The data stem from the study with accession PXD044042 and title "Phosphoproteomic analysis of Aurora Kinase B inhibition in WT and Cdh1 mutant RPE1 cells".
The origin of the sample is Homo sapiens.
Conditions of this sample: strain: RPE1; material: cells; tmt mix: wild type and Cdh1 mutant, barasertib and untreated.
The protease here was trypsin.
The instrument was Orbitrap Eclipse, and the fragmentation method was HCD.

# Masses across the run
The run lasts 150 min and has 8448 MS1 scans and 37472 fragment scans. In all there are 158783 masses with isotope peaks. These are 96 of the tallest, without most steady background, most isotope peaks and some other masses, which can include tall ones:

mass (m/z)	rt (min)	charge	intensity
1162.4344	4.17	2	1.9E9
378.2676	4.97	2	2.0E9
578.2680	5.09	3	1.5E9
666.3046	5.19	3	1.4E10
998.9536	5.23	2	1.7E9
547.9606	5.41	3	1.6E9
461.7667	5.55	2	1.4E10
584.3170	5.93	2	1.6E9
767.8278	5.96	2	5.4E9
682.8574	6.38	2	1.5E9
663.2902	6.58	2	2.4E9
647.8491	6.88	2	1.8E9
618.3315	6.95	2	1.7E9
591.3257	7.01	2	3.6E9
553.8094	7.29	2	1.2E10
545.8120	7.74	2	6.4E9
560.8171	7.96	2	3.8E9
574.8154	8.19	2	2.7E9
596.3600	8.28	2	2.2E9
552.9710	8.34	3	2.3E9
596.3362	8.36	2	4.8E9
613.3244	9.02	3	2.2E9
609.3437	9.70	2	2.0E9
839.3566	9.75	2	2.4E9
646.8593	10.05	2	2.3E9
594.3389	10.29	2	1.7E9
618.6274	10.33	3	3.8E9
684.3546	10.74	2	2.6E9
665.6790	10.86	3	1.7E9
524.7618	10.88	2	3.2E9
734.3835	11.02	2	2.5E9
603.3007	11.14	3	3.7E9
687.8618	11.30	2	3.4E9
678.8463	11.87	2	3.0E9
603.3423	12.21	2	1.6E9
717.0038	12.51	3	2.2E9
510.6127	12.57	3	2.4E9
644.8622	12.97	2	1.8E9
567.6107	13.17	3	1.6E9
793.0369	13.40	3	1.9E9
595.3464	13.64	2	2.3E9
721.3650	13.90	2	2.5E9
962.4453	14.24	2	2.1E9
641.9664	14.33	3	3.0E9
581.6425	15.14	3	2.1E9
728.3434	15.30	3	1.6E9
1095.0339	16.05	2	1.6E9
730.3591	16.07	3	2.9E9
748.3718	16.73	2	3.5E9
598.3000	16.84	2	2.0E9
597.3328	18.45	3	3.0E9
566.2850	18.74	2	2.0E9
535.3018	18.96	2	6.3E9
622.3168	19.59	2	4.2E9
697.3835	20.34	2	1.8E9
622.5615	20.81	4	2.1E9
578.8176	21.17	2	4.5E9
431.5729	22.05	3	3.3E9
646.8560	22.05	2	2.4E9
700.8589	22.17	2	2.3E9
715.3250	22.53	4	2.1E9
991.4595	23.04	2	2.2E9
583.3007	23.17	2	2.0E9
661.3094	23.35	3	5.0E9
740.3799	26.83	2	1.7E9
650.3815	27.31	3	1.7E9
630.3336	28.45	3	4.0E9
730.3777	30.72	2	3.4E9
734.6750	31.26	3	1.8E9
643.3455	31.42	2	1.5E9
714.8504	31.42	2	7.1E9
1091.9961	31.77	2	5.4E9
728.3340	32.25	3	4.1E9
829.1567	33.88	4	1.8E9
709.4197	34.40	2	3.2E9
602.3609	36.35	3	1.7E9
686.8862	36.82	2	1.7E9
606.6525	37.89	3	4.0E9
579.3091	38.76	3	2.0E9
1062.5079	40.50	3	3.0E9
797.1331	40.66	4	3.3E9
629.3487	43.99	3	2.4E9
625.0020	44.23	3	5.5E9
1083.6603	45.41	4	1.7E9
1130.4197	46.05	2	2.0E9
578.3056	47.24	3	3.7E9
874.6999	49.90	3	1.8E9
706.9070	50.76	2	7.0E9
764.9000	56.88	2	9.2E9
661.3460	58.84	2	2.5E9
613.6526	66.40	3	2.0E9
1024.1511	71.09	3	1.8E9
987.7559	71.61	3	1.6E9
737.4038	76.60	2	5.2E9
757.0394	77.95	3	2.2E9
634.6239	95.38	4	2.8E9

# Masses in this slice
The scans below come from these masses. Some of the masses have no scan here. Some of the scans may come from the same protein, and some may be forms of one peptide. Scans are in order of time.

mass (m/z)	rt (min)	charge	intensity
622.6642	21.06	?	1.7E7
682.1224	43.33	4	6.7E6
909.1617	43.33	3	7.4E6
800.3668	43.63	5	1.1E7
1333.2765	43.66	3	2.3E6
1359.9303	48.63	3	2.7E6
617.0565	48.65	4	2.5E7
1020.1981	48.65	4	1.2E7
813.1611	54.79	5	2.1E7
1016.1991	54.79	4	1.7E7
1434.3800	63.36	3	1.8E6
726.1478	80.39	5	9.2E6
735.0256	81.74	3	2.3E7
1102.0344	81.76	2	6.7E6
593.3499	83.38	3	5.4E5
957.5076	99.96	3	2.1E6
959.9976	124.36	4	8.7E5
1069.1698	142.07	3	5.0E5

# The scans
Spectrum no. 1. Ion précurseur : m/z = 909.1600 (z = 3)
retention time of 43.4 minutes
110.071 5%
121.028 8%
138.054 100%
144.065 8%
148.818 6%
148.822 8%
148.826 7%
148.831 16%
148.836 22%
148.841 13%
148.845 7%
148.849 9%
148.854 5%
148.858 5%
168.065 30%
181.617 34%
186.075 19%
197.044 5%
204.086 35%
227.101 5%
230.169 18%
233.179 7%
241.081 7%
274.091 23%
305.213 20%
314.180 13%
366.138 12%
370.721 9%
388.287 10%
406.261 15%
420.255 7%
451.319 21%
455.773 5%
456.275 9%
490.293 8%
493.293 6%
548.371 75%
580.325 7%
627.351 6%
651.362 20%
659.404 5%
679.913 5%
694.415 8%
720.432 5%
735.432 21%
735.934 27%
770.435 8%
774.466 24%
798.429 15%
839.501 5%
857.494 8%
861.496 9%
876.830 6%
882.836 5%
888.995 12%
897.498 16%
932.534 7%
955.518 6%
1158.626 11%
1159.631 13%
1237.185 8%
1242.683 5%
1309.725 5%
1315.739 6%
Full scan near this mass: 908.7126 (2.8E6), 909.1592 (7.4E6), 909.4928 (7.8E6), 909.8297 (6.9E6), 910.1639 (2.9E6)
Matched peaks: y2 (548.371), b9-H3PO4²⁺ M+1 (735.934), y4 (774.466), y1 (451.319), b9-H3PO4²⁺ (735.432), tag ion (305.213), b4 (651.362), b6 (897.498), b5 (798.429), b1 (406.261), y8 M+1 (1159.631), y8 (1158.626), y5 (861.496), a5 (770.435), y6 (932.534), b3 (580.325), b2 (493.293), y12-H2O²⁺ (955.518), y3-H2O (659.404)
Sequence: (tmtpro)-TSSAFVGK(tmtpro)T(ph)PEASPEPK(tmtpro)
ID confidence: 99%
Alternatives: n/a
Protein: 26S proteasome non-ATPase regulatory subunit 1 (PSMD1, Q99460)

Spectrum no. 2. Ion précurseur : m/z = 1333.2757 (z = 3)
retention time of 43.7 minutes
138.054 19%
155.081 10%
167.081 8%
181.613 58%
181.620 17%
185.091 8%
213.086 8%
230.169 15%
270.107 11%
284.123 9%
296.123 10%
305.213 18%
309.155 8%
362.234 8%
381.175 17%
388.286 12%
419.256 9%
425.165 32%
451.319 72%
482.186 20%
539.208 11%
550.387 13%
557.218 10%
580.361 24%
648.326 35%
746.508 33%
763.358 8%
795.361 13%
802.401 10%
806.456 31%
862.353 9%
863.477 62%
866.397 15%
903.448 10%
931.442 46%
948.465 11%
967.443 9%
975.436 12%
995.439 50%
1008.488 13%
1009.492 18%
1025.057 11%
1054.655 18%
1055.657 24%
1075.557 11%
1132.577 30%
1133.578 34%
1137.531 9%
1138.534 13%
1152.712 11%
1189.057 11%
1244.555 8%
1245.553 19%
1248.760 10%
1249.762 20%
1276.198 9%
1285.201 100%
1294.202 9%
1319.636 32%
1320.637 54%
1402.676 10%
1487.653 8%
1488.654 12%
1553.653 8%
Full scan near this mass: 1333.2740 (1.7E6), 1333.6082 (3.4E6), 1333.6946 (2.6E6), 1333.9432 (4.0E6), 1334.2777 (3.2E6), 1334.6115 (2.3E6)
Matched peaks: y1 (451.319), y5 (863.477), b8 (995.439), b8-CH4SO (931.442), b5 (648.326), y8 M+1 (1133.578), internal-PPDD (425.165), y4 (806.456), y8 (1132.577), y2 (580.361), internal-PPDDG (482.186), tag ion (305.213), internal-DAPP (381.175), b7 (866.397), b6 (795.361), b14-CH4SO M+1 (1488.654), internal-PDGPDG (539.208), y7 (1075.557), internal-DGP (270.107), b7-CH4SO (802.401), internal-PSEAGD (557.218), a8 (967.443), internal-DAP (284.123), b2 (419.256), b14-CH4SO (1487.653), b1 (362.234), internal-GPPG (309.155)
Sequence: (tmtpro)-GGGGDM(ox)AEPSEAGDAPPDDGPPGELGPDGPDGPEEK(tmtpro)
ID confidence: 90%
Alternatives: n/a
Protein: U1 small nuclear ribonucleoprotein 70 kDa (SNRNP70, P08621)

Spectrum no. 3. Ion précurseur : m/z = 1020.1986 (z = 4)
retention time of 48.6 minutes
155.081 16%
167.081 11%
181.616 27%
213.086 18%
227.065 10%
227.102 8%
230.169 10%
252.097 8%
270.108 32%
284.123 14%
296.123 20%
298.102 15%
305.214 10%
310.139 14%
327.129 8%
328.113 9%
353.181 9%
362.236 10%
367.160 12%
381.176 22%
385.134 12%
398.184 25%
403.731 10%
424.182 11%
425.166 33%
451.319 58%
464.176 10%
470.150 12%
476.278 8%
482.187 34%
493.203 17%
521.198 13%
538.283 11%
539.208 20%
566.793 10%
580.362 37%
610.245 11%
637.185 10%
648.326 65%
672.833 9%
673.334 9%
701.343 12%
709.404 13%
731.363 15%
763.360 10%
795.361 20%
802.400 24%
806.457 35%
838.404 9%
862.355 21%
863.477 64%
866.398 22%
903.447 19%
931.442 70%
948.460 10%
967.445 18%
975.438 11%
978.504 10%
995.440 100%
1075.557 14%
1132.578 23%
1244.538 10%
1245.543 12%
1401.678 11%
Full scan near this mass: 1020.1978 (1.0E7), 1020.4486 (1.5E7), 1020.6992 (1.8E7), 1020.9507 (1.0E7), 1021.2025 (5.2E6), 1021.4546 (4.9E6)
Against scan 2, the neutral mass is about 79.96 Da heavier. The peaks in common include that scan's b7, b8, y1, y2, y4, y5, y7 and y8.
Matched peaks: b8 (995.440), b8-CH4SO (931.442), b5 (648.326), y5 (863.477), y1 (451.319), y2 (580.362), y4 (806.457), internal-PPDDG (482.187), internal-PPDD (425.166), internal-DGP (270.108), b7-CH4SO (802.400), y8 (1132.578), b7 (866.398), internal-DAPP (381.176), internal-PDGPDG (539.208), b6 (795.361), a8 (967.445), internal-PD (213.086), internal-GP (155.081), b6-CH4SO (731.363), internal-DAP (284.123), internal-PPD (310.139), y7 (1075.557), y3 (709.404), y11²⁺ (701.343), internal-PDDG (385.134), internal-DGPP (367.160), y7²⁺ (538.283), y11 (1401.678), internal-PS(ph)EAGD (637.185), y8²⁺ (566.793), y4²⁺ (403.731), tag ion (305.214), b1 (362.236), y6 (978.504), internal-PDD (328.113), y10²⁺ M+1 (673.334), y10²⁺ (672.833), a7 (838.404), internal-GPDG (327.129), b3 (476.278), internal-EP (227.102)
Sequence: (tmtpro)-GGGGDM(ox)AEPS(ph)EAGDAPPDDGPPGELGPDGPDGPEEK(tmtpro)
ID confidence: 90%
Alternatives: n/a
Protein: U1 small nuclear ribonucleoprotein 70 kDa (SNRNP70, P08621)

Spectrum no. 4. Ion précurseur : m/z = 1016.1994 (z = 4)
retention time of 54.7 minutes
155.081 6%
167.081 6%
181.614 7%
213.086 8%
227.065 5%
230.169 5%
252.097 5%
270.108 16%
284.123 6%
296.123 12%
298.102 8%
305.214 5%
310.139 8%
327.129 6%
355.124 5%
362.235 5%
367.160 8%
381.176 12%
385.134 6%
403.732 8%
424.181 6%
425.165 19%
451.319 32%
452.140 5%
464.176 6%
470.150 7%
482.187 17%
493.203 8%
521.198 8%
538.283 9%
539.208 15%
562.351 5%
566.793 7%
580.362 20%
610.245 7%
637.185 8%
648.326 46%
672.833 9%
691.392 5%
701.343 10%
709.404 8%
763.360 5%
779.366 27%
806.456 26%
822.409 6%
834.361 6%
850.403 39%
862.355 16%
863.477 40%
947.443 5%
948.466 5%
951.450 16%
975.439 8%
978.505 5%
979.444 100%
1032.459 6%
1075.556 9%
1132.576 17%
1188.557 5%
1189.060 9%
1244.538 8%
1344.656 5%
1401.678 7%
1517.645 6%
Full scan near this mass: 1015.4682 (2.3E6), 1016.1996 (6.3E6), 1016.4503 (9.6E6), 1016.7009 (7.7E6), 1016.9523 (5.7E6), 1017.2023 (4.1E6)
Compared with scan 3, this peptide measures about 16.00 Da lighter. Recurring here: scan 3's y6, y7, y7²⁺, y8, y8²⁺, y10²⁺, y11 and y11²⁺. Moved by the same mass: scan 3's b6 to 779.366, b7 to 850.403, b8 to 979.444.
Matched peaks: b8 (979.444), b5 (648.326), y5 (863.477), b7 (850.403), y1 (451.319), b6 (779.366), y4 (806.456), y2 (580.362), internal-PPDD (425.165), internal-PPDDG (482.187), y8 (1132.576), internal-DGP (270.108), a8 (951.450), internal-PDGPDG (539.208), internal-DAPP (381.176), y11²⁺ (701.343), y10²⁺ (672.833), y7 (1075.556), y21²⁺ M+1 (1189.060), y7²⁺ (538.283), internal-PS(ph)EAGD (637.185), internal-PD (213.086), y4²⁺ (403.732), internal-PPD (310.139), y3 (709.404), internal-DGPP (367.160), y11 (1401.678), y8²⁺ (566.793), b14-H3PO4 (1517.645), internal-DAP (284.123), internal-GP (155.081), internal-PDDG (385.134), y13²⁺ (822.409), internal-GPDG (327.129), tag ion (305.214), y10 (1344.656), y21²⁺ (1188.557), y3-H2O (691.392), y2-H2O (562.351), b1 (362.235), y6 (978.505)
Sequence: (tmtpro)-GGGGDMAEPS(ph)EAGDAPPDDGPPGELGPDGPDGPEEK(tmtpro)
ID confidence: 99%
Alternatives: n/a
Protein: U1 small nuclear ribonucleoprotein 70 kDa (SNRNP70, P08621)

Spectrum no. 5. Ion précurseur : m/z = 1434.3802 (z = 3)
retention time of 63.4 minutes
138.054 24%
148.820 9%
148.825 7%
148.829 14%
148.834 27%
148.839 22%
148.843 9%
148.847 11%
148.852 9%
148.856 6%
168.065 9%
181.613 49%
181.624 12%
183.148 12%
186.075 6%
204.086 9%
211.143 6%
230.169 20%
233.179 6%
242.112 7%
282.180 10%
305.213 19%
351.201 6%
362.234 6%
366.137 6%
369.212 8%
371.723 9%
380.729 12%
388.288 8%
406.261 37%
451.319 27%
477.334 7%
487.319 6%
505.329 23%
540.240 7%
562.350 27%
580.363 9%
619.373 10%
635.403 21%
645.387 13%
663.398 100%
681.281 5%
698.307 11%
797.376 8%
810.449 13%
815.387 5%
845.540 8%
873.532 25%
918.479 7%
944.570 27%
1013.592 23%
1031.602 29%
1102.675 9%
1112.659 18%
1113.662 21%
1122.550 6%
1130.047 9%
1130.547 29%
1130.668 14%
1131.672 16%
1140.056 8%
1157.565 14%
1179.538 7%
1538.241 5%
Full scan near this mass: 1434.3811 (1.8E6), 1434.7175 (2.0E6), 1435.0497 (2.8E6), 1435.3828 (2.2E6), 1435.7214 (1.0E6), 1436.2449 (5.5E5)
Matched peaks: b4 (663.398), b1 (406.261), b8 (1031.602), y1 (451.319), b3 (562.350), b7 (944.570), b6 (873.532), b2 (505.329), b8-H2O (1013.592), a4 (635.403), b9-H2O M+1 (1113.662), tag ion (305.213), b9-H2O (1112.659), b9 M+1 (1131.672), y7 (1157.565), b9 (1130.668), y4 (810.449), b4-H2O (645.387), internal-PI-CO (183.148), internal-PIA (282.180), y15-H3PO4²⁺ (1130.047), y2 (580.363), a9 (1102.675), internal-GTPI (369.212), a6 (845.540), a2 (477.334), internal-PGSEK(tmtpro)D (918.479), internal-PGS (242.112), internal-PI (211.143), b2-H2O (487.319)
Sequence: (tmtpro)-TVGTPIASVPGSTNTGTVPGSEK(tmtpro)DS(ph)DSMETEEK(tmtpro)
ID confidence: 45%
Alternatives: (tmtpro)-TVGTPIASVPGSTNTGTVPGS(ph)EK(tmtpro)DSDSMETEEK(tmtpro) (35%)
Protein: 26S proteasome non-ATPase regulatory subunit 1 (PSMD1, Q99460), if the peptide is right

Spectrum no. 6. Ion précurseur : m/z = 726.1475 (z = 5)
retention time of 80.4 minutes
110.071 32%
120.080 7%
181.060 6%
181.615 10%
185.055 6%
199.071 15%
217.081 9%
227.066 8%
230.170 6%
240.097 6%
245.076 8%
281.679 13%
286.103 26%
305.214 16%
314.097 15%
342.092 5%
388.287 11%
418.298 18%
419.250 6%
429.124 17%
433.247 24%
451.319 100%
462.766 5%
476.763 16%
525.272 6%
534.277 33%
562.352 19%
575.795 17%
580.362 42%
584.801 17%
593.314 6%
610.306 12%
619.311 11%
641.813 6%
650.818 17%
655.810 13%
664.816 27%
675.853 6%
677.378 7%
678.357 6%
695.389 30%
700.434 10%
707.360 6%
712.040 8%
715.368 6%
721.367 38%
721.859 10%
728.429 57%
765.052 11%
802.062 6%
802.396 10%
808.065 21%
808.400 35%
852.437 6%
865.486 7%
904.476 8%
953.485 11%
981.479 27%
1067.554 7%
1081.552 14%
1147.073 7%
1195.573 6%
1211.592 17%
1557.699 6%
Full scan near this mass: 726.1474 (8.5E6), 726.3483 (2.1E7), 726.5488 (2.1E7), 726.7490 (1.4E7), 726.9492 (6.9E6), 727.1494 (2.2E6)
Matched peaks: y1 (451.319), b3 (728.429), y2 (580.362), b17³⁺ M+1 (808.400), b6²⁺ (534.277), imm. H (110.071), y3 (695.389), b8²⁺ (664.816), b4²⁺ (433.247), b17³⁺ (808.065), y2-H2O (562.352), b1 (418.298), b7-H2O²⁺ (575.795), b7²⁺ (584.801), b17²⁺ (1211.592), tag ion (305.214), b5²⁺ (476.763), internal-DT-H2O (199.071), b15²⁺ (1081.552), y2-H2O²⁺ (281.679), b8-H2O²⁺ (655.810), b16³⁺ (765.052), a3 (700.434), internal-DT (217.081), b12²⁺ (904.476), internal-ED-H2O (227.066), internal-ED (245.076), imm. F (120.080), b4 (865.486), b6 (1067.554), b16²⁺ (1147.073), y3-H2O (677.378), b14³⁺ (678.357), b6-H2O²⁺ (525.272)
Sequence: (tmtpro)-LYFHSDTC(cam)LPLRPQEMEVDS(ph)EDEK(tmtpro)
ID confidence: 99%
Alternatives: n/a
Protein: Polycomb protein SUZ12 (SUZ12, Q15022)

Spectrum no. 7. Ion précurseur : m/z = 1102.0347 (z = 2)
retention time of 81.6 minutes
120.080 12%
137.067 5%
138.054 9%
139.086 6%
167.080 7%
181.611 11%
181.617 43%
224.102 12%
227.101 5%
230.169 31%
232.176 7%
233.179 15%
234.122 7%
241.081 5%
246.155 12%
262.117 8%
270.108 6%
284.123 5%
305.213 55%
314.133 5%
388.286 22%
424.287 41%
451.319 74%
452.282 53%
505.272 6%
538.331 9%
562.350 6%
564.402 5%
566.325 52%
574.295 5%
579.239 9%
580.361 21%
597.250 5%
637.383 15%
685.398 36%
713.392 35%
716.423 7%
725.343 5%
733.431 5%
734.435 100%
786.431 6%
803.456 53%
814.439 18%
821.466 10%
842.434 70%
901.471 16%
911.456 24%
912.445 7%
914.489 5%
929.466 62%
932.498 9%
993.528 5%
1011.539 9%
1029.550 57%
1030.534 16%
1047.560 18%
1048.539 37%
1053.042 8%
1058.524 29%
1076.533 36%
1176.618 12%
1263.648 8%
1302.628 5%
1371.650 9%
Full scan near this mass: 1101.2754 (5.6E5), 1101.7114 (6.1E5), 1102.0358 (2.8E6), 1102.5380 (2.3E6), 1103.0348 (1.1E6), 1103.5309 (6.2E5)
Matched peaks: y4 (734.435), y1 (451.319), b4 (842.434), b5 (929.466), y7-H3PO4 (1029.550), tag ion (305.213), b1 (452.282), y5-H3PO4 (803.456), b2 (566.325), a1 (424.287), a6 (1048.539), b6 (1076.533), a3 (685.398), b3 (713.392), b6-H2O (1058.524), b5-H2O (911.456), y2 (580.361), a4 (814.439), a5 (901.471), y3 (637.383), imm. F (120.080), y8-H3PO4 (1176.618), a2 (538.331), y6-H3PO4 (932.498), b9-H3PO4 (1371.650), y9-H3PO4 (1263.648), internal-NF (262.117), precursor-H3PO4²⁺ (1053.042), internal-NF-CO (234.122), b5-NH3 (912.445), y4-H2O (716.423), y2-H2O (562.350), internal-PE (227.101), b8 (1302.628), internal-PGE (284.123)
Sequence: (tmtpro)-FNFESFPES(ph)PGEK(tmtpro)
ID confidence: 99%
Alternatives: n/a
Protein: Trafficking protein particle complex subunit 9 (TRAPPC9, Q96Q05)

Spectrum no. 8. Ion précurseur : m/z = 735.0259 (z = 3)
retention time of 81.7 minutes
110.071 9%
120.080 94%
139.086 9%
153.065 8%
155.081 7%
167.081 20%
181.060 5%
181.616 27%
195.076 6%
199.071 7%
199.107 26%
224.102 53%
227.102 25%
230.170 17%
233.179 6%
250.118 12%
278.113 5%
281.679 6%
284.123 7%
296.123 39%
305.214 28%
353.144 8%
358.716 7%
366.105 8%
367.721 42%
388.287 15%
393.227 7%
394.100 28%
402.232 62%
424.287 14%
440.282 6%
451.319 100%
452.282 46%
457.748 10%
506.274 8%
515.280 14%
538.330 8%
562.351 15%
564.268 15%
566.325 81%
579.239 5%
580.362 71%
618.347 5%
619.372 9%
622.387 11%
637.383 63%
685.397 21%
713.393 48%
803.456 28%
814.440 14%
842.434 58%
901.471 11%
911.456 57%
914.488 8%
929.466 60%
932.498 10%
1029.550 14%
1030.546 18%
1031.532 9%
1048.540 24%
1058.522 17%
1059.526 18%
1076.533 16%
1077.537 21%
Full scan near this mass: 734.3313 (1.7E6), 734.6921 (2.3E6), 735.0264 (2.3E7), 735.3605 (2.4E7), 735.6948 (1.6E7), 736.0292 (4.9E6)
The same neutral mass as scan 7, in a different charge state and at about the same time. Recurring here: scan 7's b2, b3, b4, b5, b6, y1, y2 and y3.
Matched peaks: y1 (451.319), imm. F (120.080), b2 (566.325), y2 (580.362), y3 (637.383), y5-H3PO4²⁺ (402.232), b5 (929.466), b4 (842.434), b5-H2O (911.456), b3 (713.393), b1 (452.282), y4²⁺ (367.721), y5-H3PO4 (803.456), tag ion (305.214), internal-PES(ph) (394.100), internal-PE-CO (199.107), internal-PE (227.102), a6 (1048.540), b6 M+1 (1077.537), a3 (685.397), b6-H2O M+1 (1059.526), b6-H2O (1058.522), b6 (1076.533), y2-H2O (562.351), y7²⁺ (564.268), y7-H3PO4²⁺ (515.280), y7-H3PO4 (1029.550), a4 (814.440), a1 (424.287), a5 (901.471), y6-H3PO4 (932.498), y3-H2O (619.372), a2 (538.330), internal-PG (155.081), internal-PGE (284.123), y4-H2O²⁺ (358.716), y2-H2O²⁺ (281.679)
Sequence: (tmtpro)-FNFESFPES(ph)PGEK(tmtpro)
ID confidence: 99%
Alternatives: n/a
Protein: Trafficking protein particle complex subunit 9 (TRAPPC9, Q96Q05)

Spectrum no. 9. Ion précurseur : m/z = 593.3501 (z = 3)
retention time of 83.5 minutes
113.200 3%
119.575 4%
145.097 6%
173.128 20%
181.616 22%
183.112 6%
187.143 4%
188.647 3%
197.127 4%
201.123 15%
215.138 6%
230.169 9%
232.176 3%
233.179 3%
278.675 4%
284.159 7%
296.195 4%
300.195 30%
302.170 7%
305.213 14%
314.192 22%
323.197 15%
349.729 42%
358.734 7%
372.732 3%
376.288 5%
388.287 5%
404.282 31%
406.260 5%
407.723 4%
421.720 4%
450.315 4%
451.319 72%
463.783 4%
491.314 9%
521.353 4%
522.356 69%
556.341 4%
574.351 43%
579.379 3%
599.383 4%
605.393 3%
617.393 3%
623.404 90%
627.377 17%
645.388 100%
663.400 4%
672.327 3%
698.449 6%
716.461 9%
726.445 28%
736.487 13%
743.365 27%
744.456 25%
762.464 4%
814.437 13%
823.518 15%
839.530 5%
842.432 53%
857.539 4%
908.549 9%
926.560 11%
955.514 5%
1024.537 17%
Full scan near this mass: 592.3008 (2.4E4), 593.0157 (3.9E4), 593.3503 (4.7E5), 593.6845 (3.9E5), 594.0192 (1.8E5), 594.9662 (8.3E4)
Matched peaks: b4-H3PO4 (645.388), y3 (623.404), y1 (451.319), y2 (522.356), b5 (842.432), b3-H3PO4 (574.351), b1 (404.282), b4 (743.365), b5-H3PO4 (744.456), internal-LS-CO (173.128), b7-H2O (1024.537), y5 (823.518), internal-LS (201.123), tag ion (305.213), a5 (814.437), y4 (736.487), b2 (491.314), internal-SIT-H2O (284.159), internal-SIT (302.170), internal-IT (215.138), internal-LS-H2O (183.112), a1 (376.288), b6 (955.514), internal-IT-H2O (197.127), b6-H3PO4 (857.539), internal-IT-CO (187.143), y3-H2O (605.393), b3 (672.327)
Sequence: (tmtpro)-VST(ph)AVLSITAK(tmtpro)
ID confidence: 95%
Alternatives: n/a
Protein: 26S proteasome non-ATPase regulatory subunit 1 (PSMD1, Q99460)

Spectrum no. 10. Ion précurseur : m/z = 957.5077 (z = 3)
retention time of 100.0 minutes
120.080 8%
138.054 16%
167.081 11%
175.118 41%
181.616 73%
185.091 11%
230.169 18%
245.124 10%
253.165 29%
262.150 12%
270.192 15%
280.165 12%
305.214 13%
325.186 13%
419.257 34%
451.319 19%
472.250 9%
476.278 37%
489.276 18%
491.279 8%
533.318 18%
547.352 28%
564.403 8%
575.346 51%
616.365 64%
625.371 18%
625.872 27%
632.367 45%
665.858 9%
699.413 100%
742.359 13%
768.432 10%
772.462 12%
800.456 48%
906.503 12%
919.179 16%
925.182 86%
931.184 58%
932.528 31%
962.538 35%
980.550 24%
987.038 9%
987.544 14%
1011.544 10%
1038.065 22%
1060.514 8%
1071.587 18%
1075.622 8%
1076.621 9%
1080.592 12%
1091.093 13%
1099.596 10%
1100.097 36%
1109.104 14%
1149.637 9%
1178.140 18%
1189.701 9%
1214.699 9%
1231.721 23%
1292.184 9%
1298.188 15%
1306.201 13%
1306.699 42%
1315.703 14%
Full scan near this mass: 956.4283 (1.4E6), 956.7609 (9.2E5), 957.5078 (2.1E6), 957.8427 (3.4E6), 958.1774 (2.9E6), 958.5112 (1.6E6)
Matched peaks: y6 (699.413), y11-H3PO4²⁺ (616.365), b3 (575.346), b6 (800.456), b4 (632.367), y1 (175.118), b2 (476.278), y9-H3PO4 (962.538), b1 (419.257), a3 (547.352), y11-H3PO4 (1231.721), y4 (489.276), internal-LR (270.192), y18-H3PO4²⁺ M+1 (987.544), internal-PIN (325.186), tag ion (305.214), b9-NH3 (1080.592), a6 (772.462), y2 (262.150), internal-PS-H2O (167.081), internal-PS (185.091), y7-H3PO4 (768.432), y21-H3PO4²⁺ (1099.596), y2-NH3 (245.124), y4-NH3 (472.250), y18-H3PO4²⁺ (987.038), y9 (1060.514)
Sequence: (tmtpro)-NGVGPAPSLSELDLRPPS(ph)PINLSR
ID confidence: 99%
Alternatives: n/a
Protein: Proline-rich transmembrane protein 3 (PRRT3, Q5FWE3)

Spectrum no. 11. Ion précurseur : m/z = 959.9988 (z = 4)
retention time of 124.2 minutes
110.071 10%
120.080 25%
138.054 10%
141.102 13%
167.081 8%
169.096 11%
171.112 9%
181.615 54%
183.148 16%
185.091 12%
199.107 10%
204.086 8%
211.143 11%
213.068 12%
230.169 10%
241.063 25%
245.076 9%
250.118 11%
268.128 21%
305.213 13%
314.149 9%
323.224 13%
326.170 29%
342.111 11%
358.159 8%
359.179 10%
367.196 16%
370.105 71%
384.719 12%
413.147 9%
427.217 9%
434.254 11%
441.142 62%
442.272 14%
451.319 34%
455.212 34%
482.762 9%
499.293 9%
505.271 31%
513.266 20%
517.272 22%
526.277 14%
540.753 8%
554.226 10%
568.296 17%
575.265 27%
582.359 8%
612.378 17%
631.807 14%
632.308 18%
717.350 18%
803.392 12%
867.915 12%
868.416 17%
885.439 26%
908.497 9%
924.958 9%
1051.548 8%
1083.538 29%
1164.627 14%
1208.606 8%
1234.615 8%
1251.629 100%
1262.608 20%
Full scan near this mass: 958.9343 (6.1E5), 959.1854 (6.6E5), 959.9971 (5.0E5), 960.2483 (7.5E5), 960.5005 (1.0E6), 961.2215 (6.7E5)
Matched peaks: y13 (1251.629), internal-PLDE (455.212), y5 (505.271), internal-PLD (326.170), y11 (1083.538), b8-H2O²⁺ (575.265), y9 (885.439), b9-H2O (1262.608), internal-PSTVQ (513.266), b9-H2O²⁺ M+1 (632.308), y7 (717.350), y9-NH3 (868.416), internal-PLDEL (568.296), b3 (612.378), internal-PAPT (367.196), b9-H2O²⁺ (631.807), b1 (442.272), tag ion (305.213), b13²⁺ (867.915), b5-H3PO4²⁺ (384.719), b12²⁺ (803.392), b6-H3PO4²⁺ (434.254), imm. H (110.071), y7²⁺ (359.179), internal-ELPS (427.217), b2 (499.293), internal-LDE (358.159), b7²⁺ (540.753)
Sequence: (tmtpro)-HGLS(ph)SVDSLPLDELPSTVQLLPAPTPAPDSTAAR
ID confidence: 50%
Alternatives: (tmtpro)-HGLSS(ph)VDSLPLDELPSTVQLLPAPTPAPDSTAAR (40%)
Protein: Proline-rich transmembrane protein 3 (PRRT3, Q5FWE3)

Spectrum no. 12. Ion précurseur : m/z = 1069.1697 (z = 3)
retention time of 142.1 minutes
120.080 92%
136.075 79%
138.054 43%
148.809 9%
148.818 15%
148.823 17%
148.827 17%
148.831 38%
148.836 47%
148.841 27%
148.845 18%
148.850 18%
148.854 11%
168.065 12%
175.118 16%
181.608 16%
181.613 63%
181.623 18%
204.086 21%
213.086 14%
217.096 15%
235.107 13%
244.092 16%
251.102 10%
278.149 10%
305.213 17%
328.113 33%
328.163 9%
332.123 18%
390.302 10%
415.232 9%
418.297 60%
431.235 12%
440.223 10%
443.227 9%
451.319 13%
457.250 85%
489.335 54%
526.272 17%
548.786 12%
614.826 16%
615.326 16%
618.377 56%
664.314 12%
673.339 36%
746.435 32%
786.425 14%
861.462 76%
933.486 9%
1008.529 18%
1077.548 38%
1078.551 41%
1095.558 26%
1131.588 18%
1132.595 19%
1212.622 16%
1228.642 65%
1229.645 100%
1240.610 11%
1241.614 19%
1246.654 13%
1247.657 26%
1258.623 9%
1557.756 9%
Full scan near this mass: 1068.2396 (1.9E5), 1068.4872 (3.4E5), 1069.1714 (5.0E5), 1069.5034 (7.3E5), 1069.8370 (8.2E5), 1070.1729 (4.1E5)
Matched peaks: imm. F (120.080), y4 (457.250), imm. Y (136.075), b5 (861.462), y11-H3PO4 (1228.642), b1 (418.297), b3 (618.377), b2 (489.335), b7-H2O M+1 (1078.551), b7-H2O (1077.548), y6-H3PO4 (673.339), internal-PDD (328.113), b4 (746.435), b7 (1095.558), y10-H3PO4 M+1 (1132.595), y10-H3PO4 (1131.588), b6 (1008.529), y5-H3PO4 (526.272), tag ion (305.213), y11-H3PO4²⁺ M+1 (615.326), y11-H3PO4²⁺ (614.826), y1 (175.118), internal-QD (244.092), internal-FS-H2O (217.096), internal-PD (213.086), y7-H3PO4 (786.425), internal-FS (235.107), b8-H2O (1240.610), a1 (390.302), internal-SY (251.102), y4-NH3 (440.223), internal-PPTF (443.227), y8-H3PO4 (933.486), b8 (1258.623)
Sequence: (tmtpro)-IAEQDFSYFFPDDPPTFIFS(ph)PANR
ID confidence: 99%
Alternatives: n/a
Protein: Bromodomain adjacent to zinc finger domain protein 1A (BAZ1A, Q9NRL2)

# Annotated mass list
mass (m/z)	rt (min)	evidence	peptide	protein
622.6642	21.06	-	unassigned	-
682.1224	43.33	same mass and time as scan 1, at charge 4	(tmtpro)-TSSAFVGK(tmtpro)T(ph)PEASPEPK(tmtpro)	PSMD1
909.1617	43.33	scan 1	(tmtpro)-TSSAFVGK(tmtpro)T(ph)PEASPEPK(tmtpro)	PSMD1
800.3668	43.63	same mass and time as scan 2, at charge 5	(tmtpro)-GGGGDM(ox)AEPSEAGDAPPDDGPPGELGPDGPDGPEEK(tmtpro)	SNRNP70
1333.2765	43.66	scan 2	(tmtpro)-GGGGDM(ox)AEPSEAGDAPPDDGPPGELGPDGPDGPEEK(tmtpro)	SNRNP70
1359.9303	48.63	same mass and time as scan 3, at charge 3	(tmtpro)-GGGGDM(ox)AEPS(ph)EAGDAPPDDGPPGELGPDGPDGPEEK(tmtpro)	SNRNP70
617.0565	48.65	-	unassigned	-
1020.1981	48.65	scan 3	(tmtpro)-GGGGDM(ox)AEPS(ph)EAGDAPPDDGPPGELGPDGPDGPEEK(tmtpro)	SNRNP70
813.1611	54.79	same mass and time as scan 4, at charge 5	(tmtpro)-GGGGDMAEPS(ph)EAGDAPPDDGPPGELGPDGPDGPEEK(tmtpro)	SNRNP70
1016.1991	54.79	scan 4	(tmtpro)-GGGGDMAEPS(ph)EAGDAPPDDGPPGELGPDGPDGPEEK(tmtpro)	SNRNP70
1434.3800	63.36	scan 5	(tmtpro)-TVGTPIASVPGSTNTGTVPGSEK(tmtpro)DS(ph)DSMETEEK(tmtpro) (only a guess)	PSMD1, if the peptide is right
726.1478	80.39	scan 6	(tmtpro)-LYFHSDTC(cam)LPLRPQEMEVDS(ph)EDEK(tmtpro)	SUZ12
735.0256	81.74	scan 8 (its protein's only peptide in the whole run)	(tmtpro)-FNFESFPES(ph)PGEK(tmtpro)	TRAPPC9 (rests on one peptide)
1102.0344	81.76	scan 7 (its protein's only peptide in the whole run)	(tmtpro)-FNFESFPES(ph)PGEK(tmtpro)	TRAPPC9 (rests on one peptide)
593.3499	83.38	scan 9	(tmtpro)-VST(ph)AVLSITAK(tmtpro)	PSMD1
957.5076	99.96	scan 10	(tmtpro)-NGVGPAPSLSELDLRPPS(ph)PINLSR	PRRT3
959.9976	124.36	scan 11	(tmtpro)-HGLS(ph)SVDSLPLDELPSTVQLLPAPTPAPDSTAAR (site uncertain)	PRRT3
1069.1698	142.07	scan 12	(tmtpro)-IAEQDFSYFFPDDPPTFIFS(ph)PANR	BAZ1A

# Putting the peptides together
- Scans 1 and 9: 2 peptides of 26S proteasome non-ATPase regulatory subunit 1 (PSMD1, Q99460). These scans cover residues 303-319 and 828-838 of its 953 residues. Scan 5 may belong here too.
- Scans 10 and 11: 2 peptides of Proline-rich transmembrane protein 3 (PRRT3, Q5FWE3). These scans cover residues 791-814 and 921-954 of its 981 residues.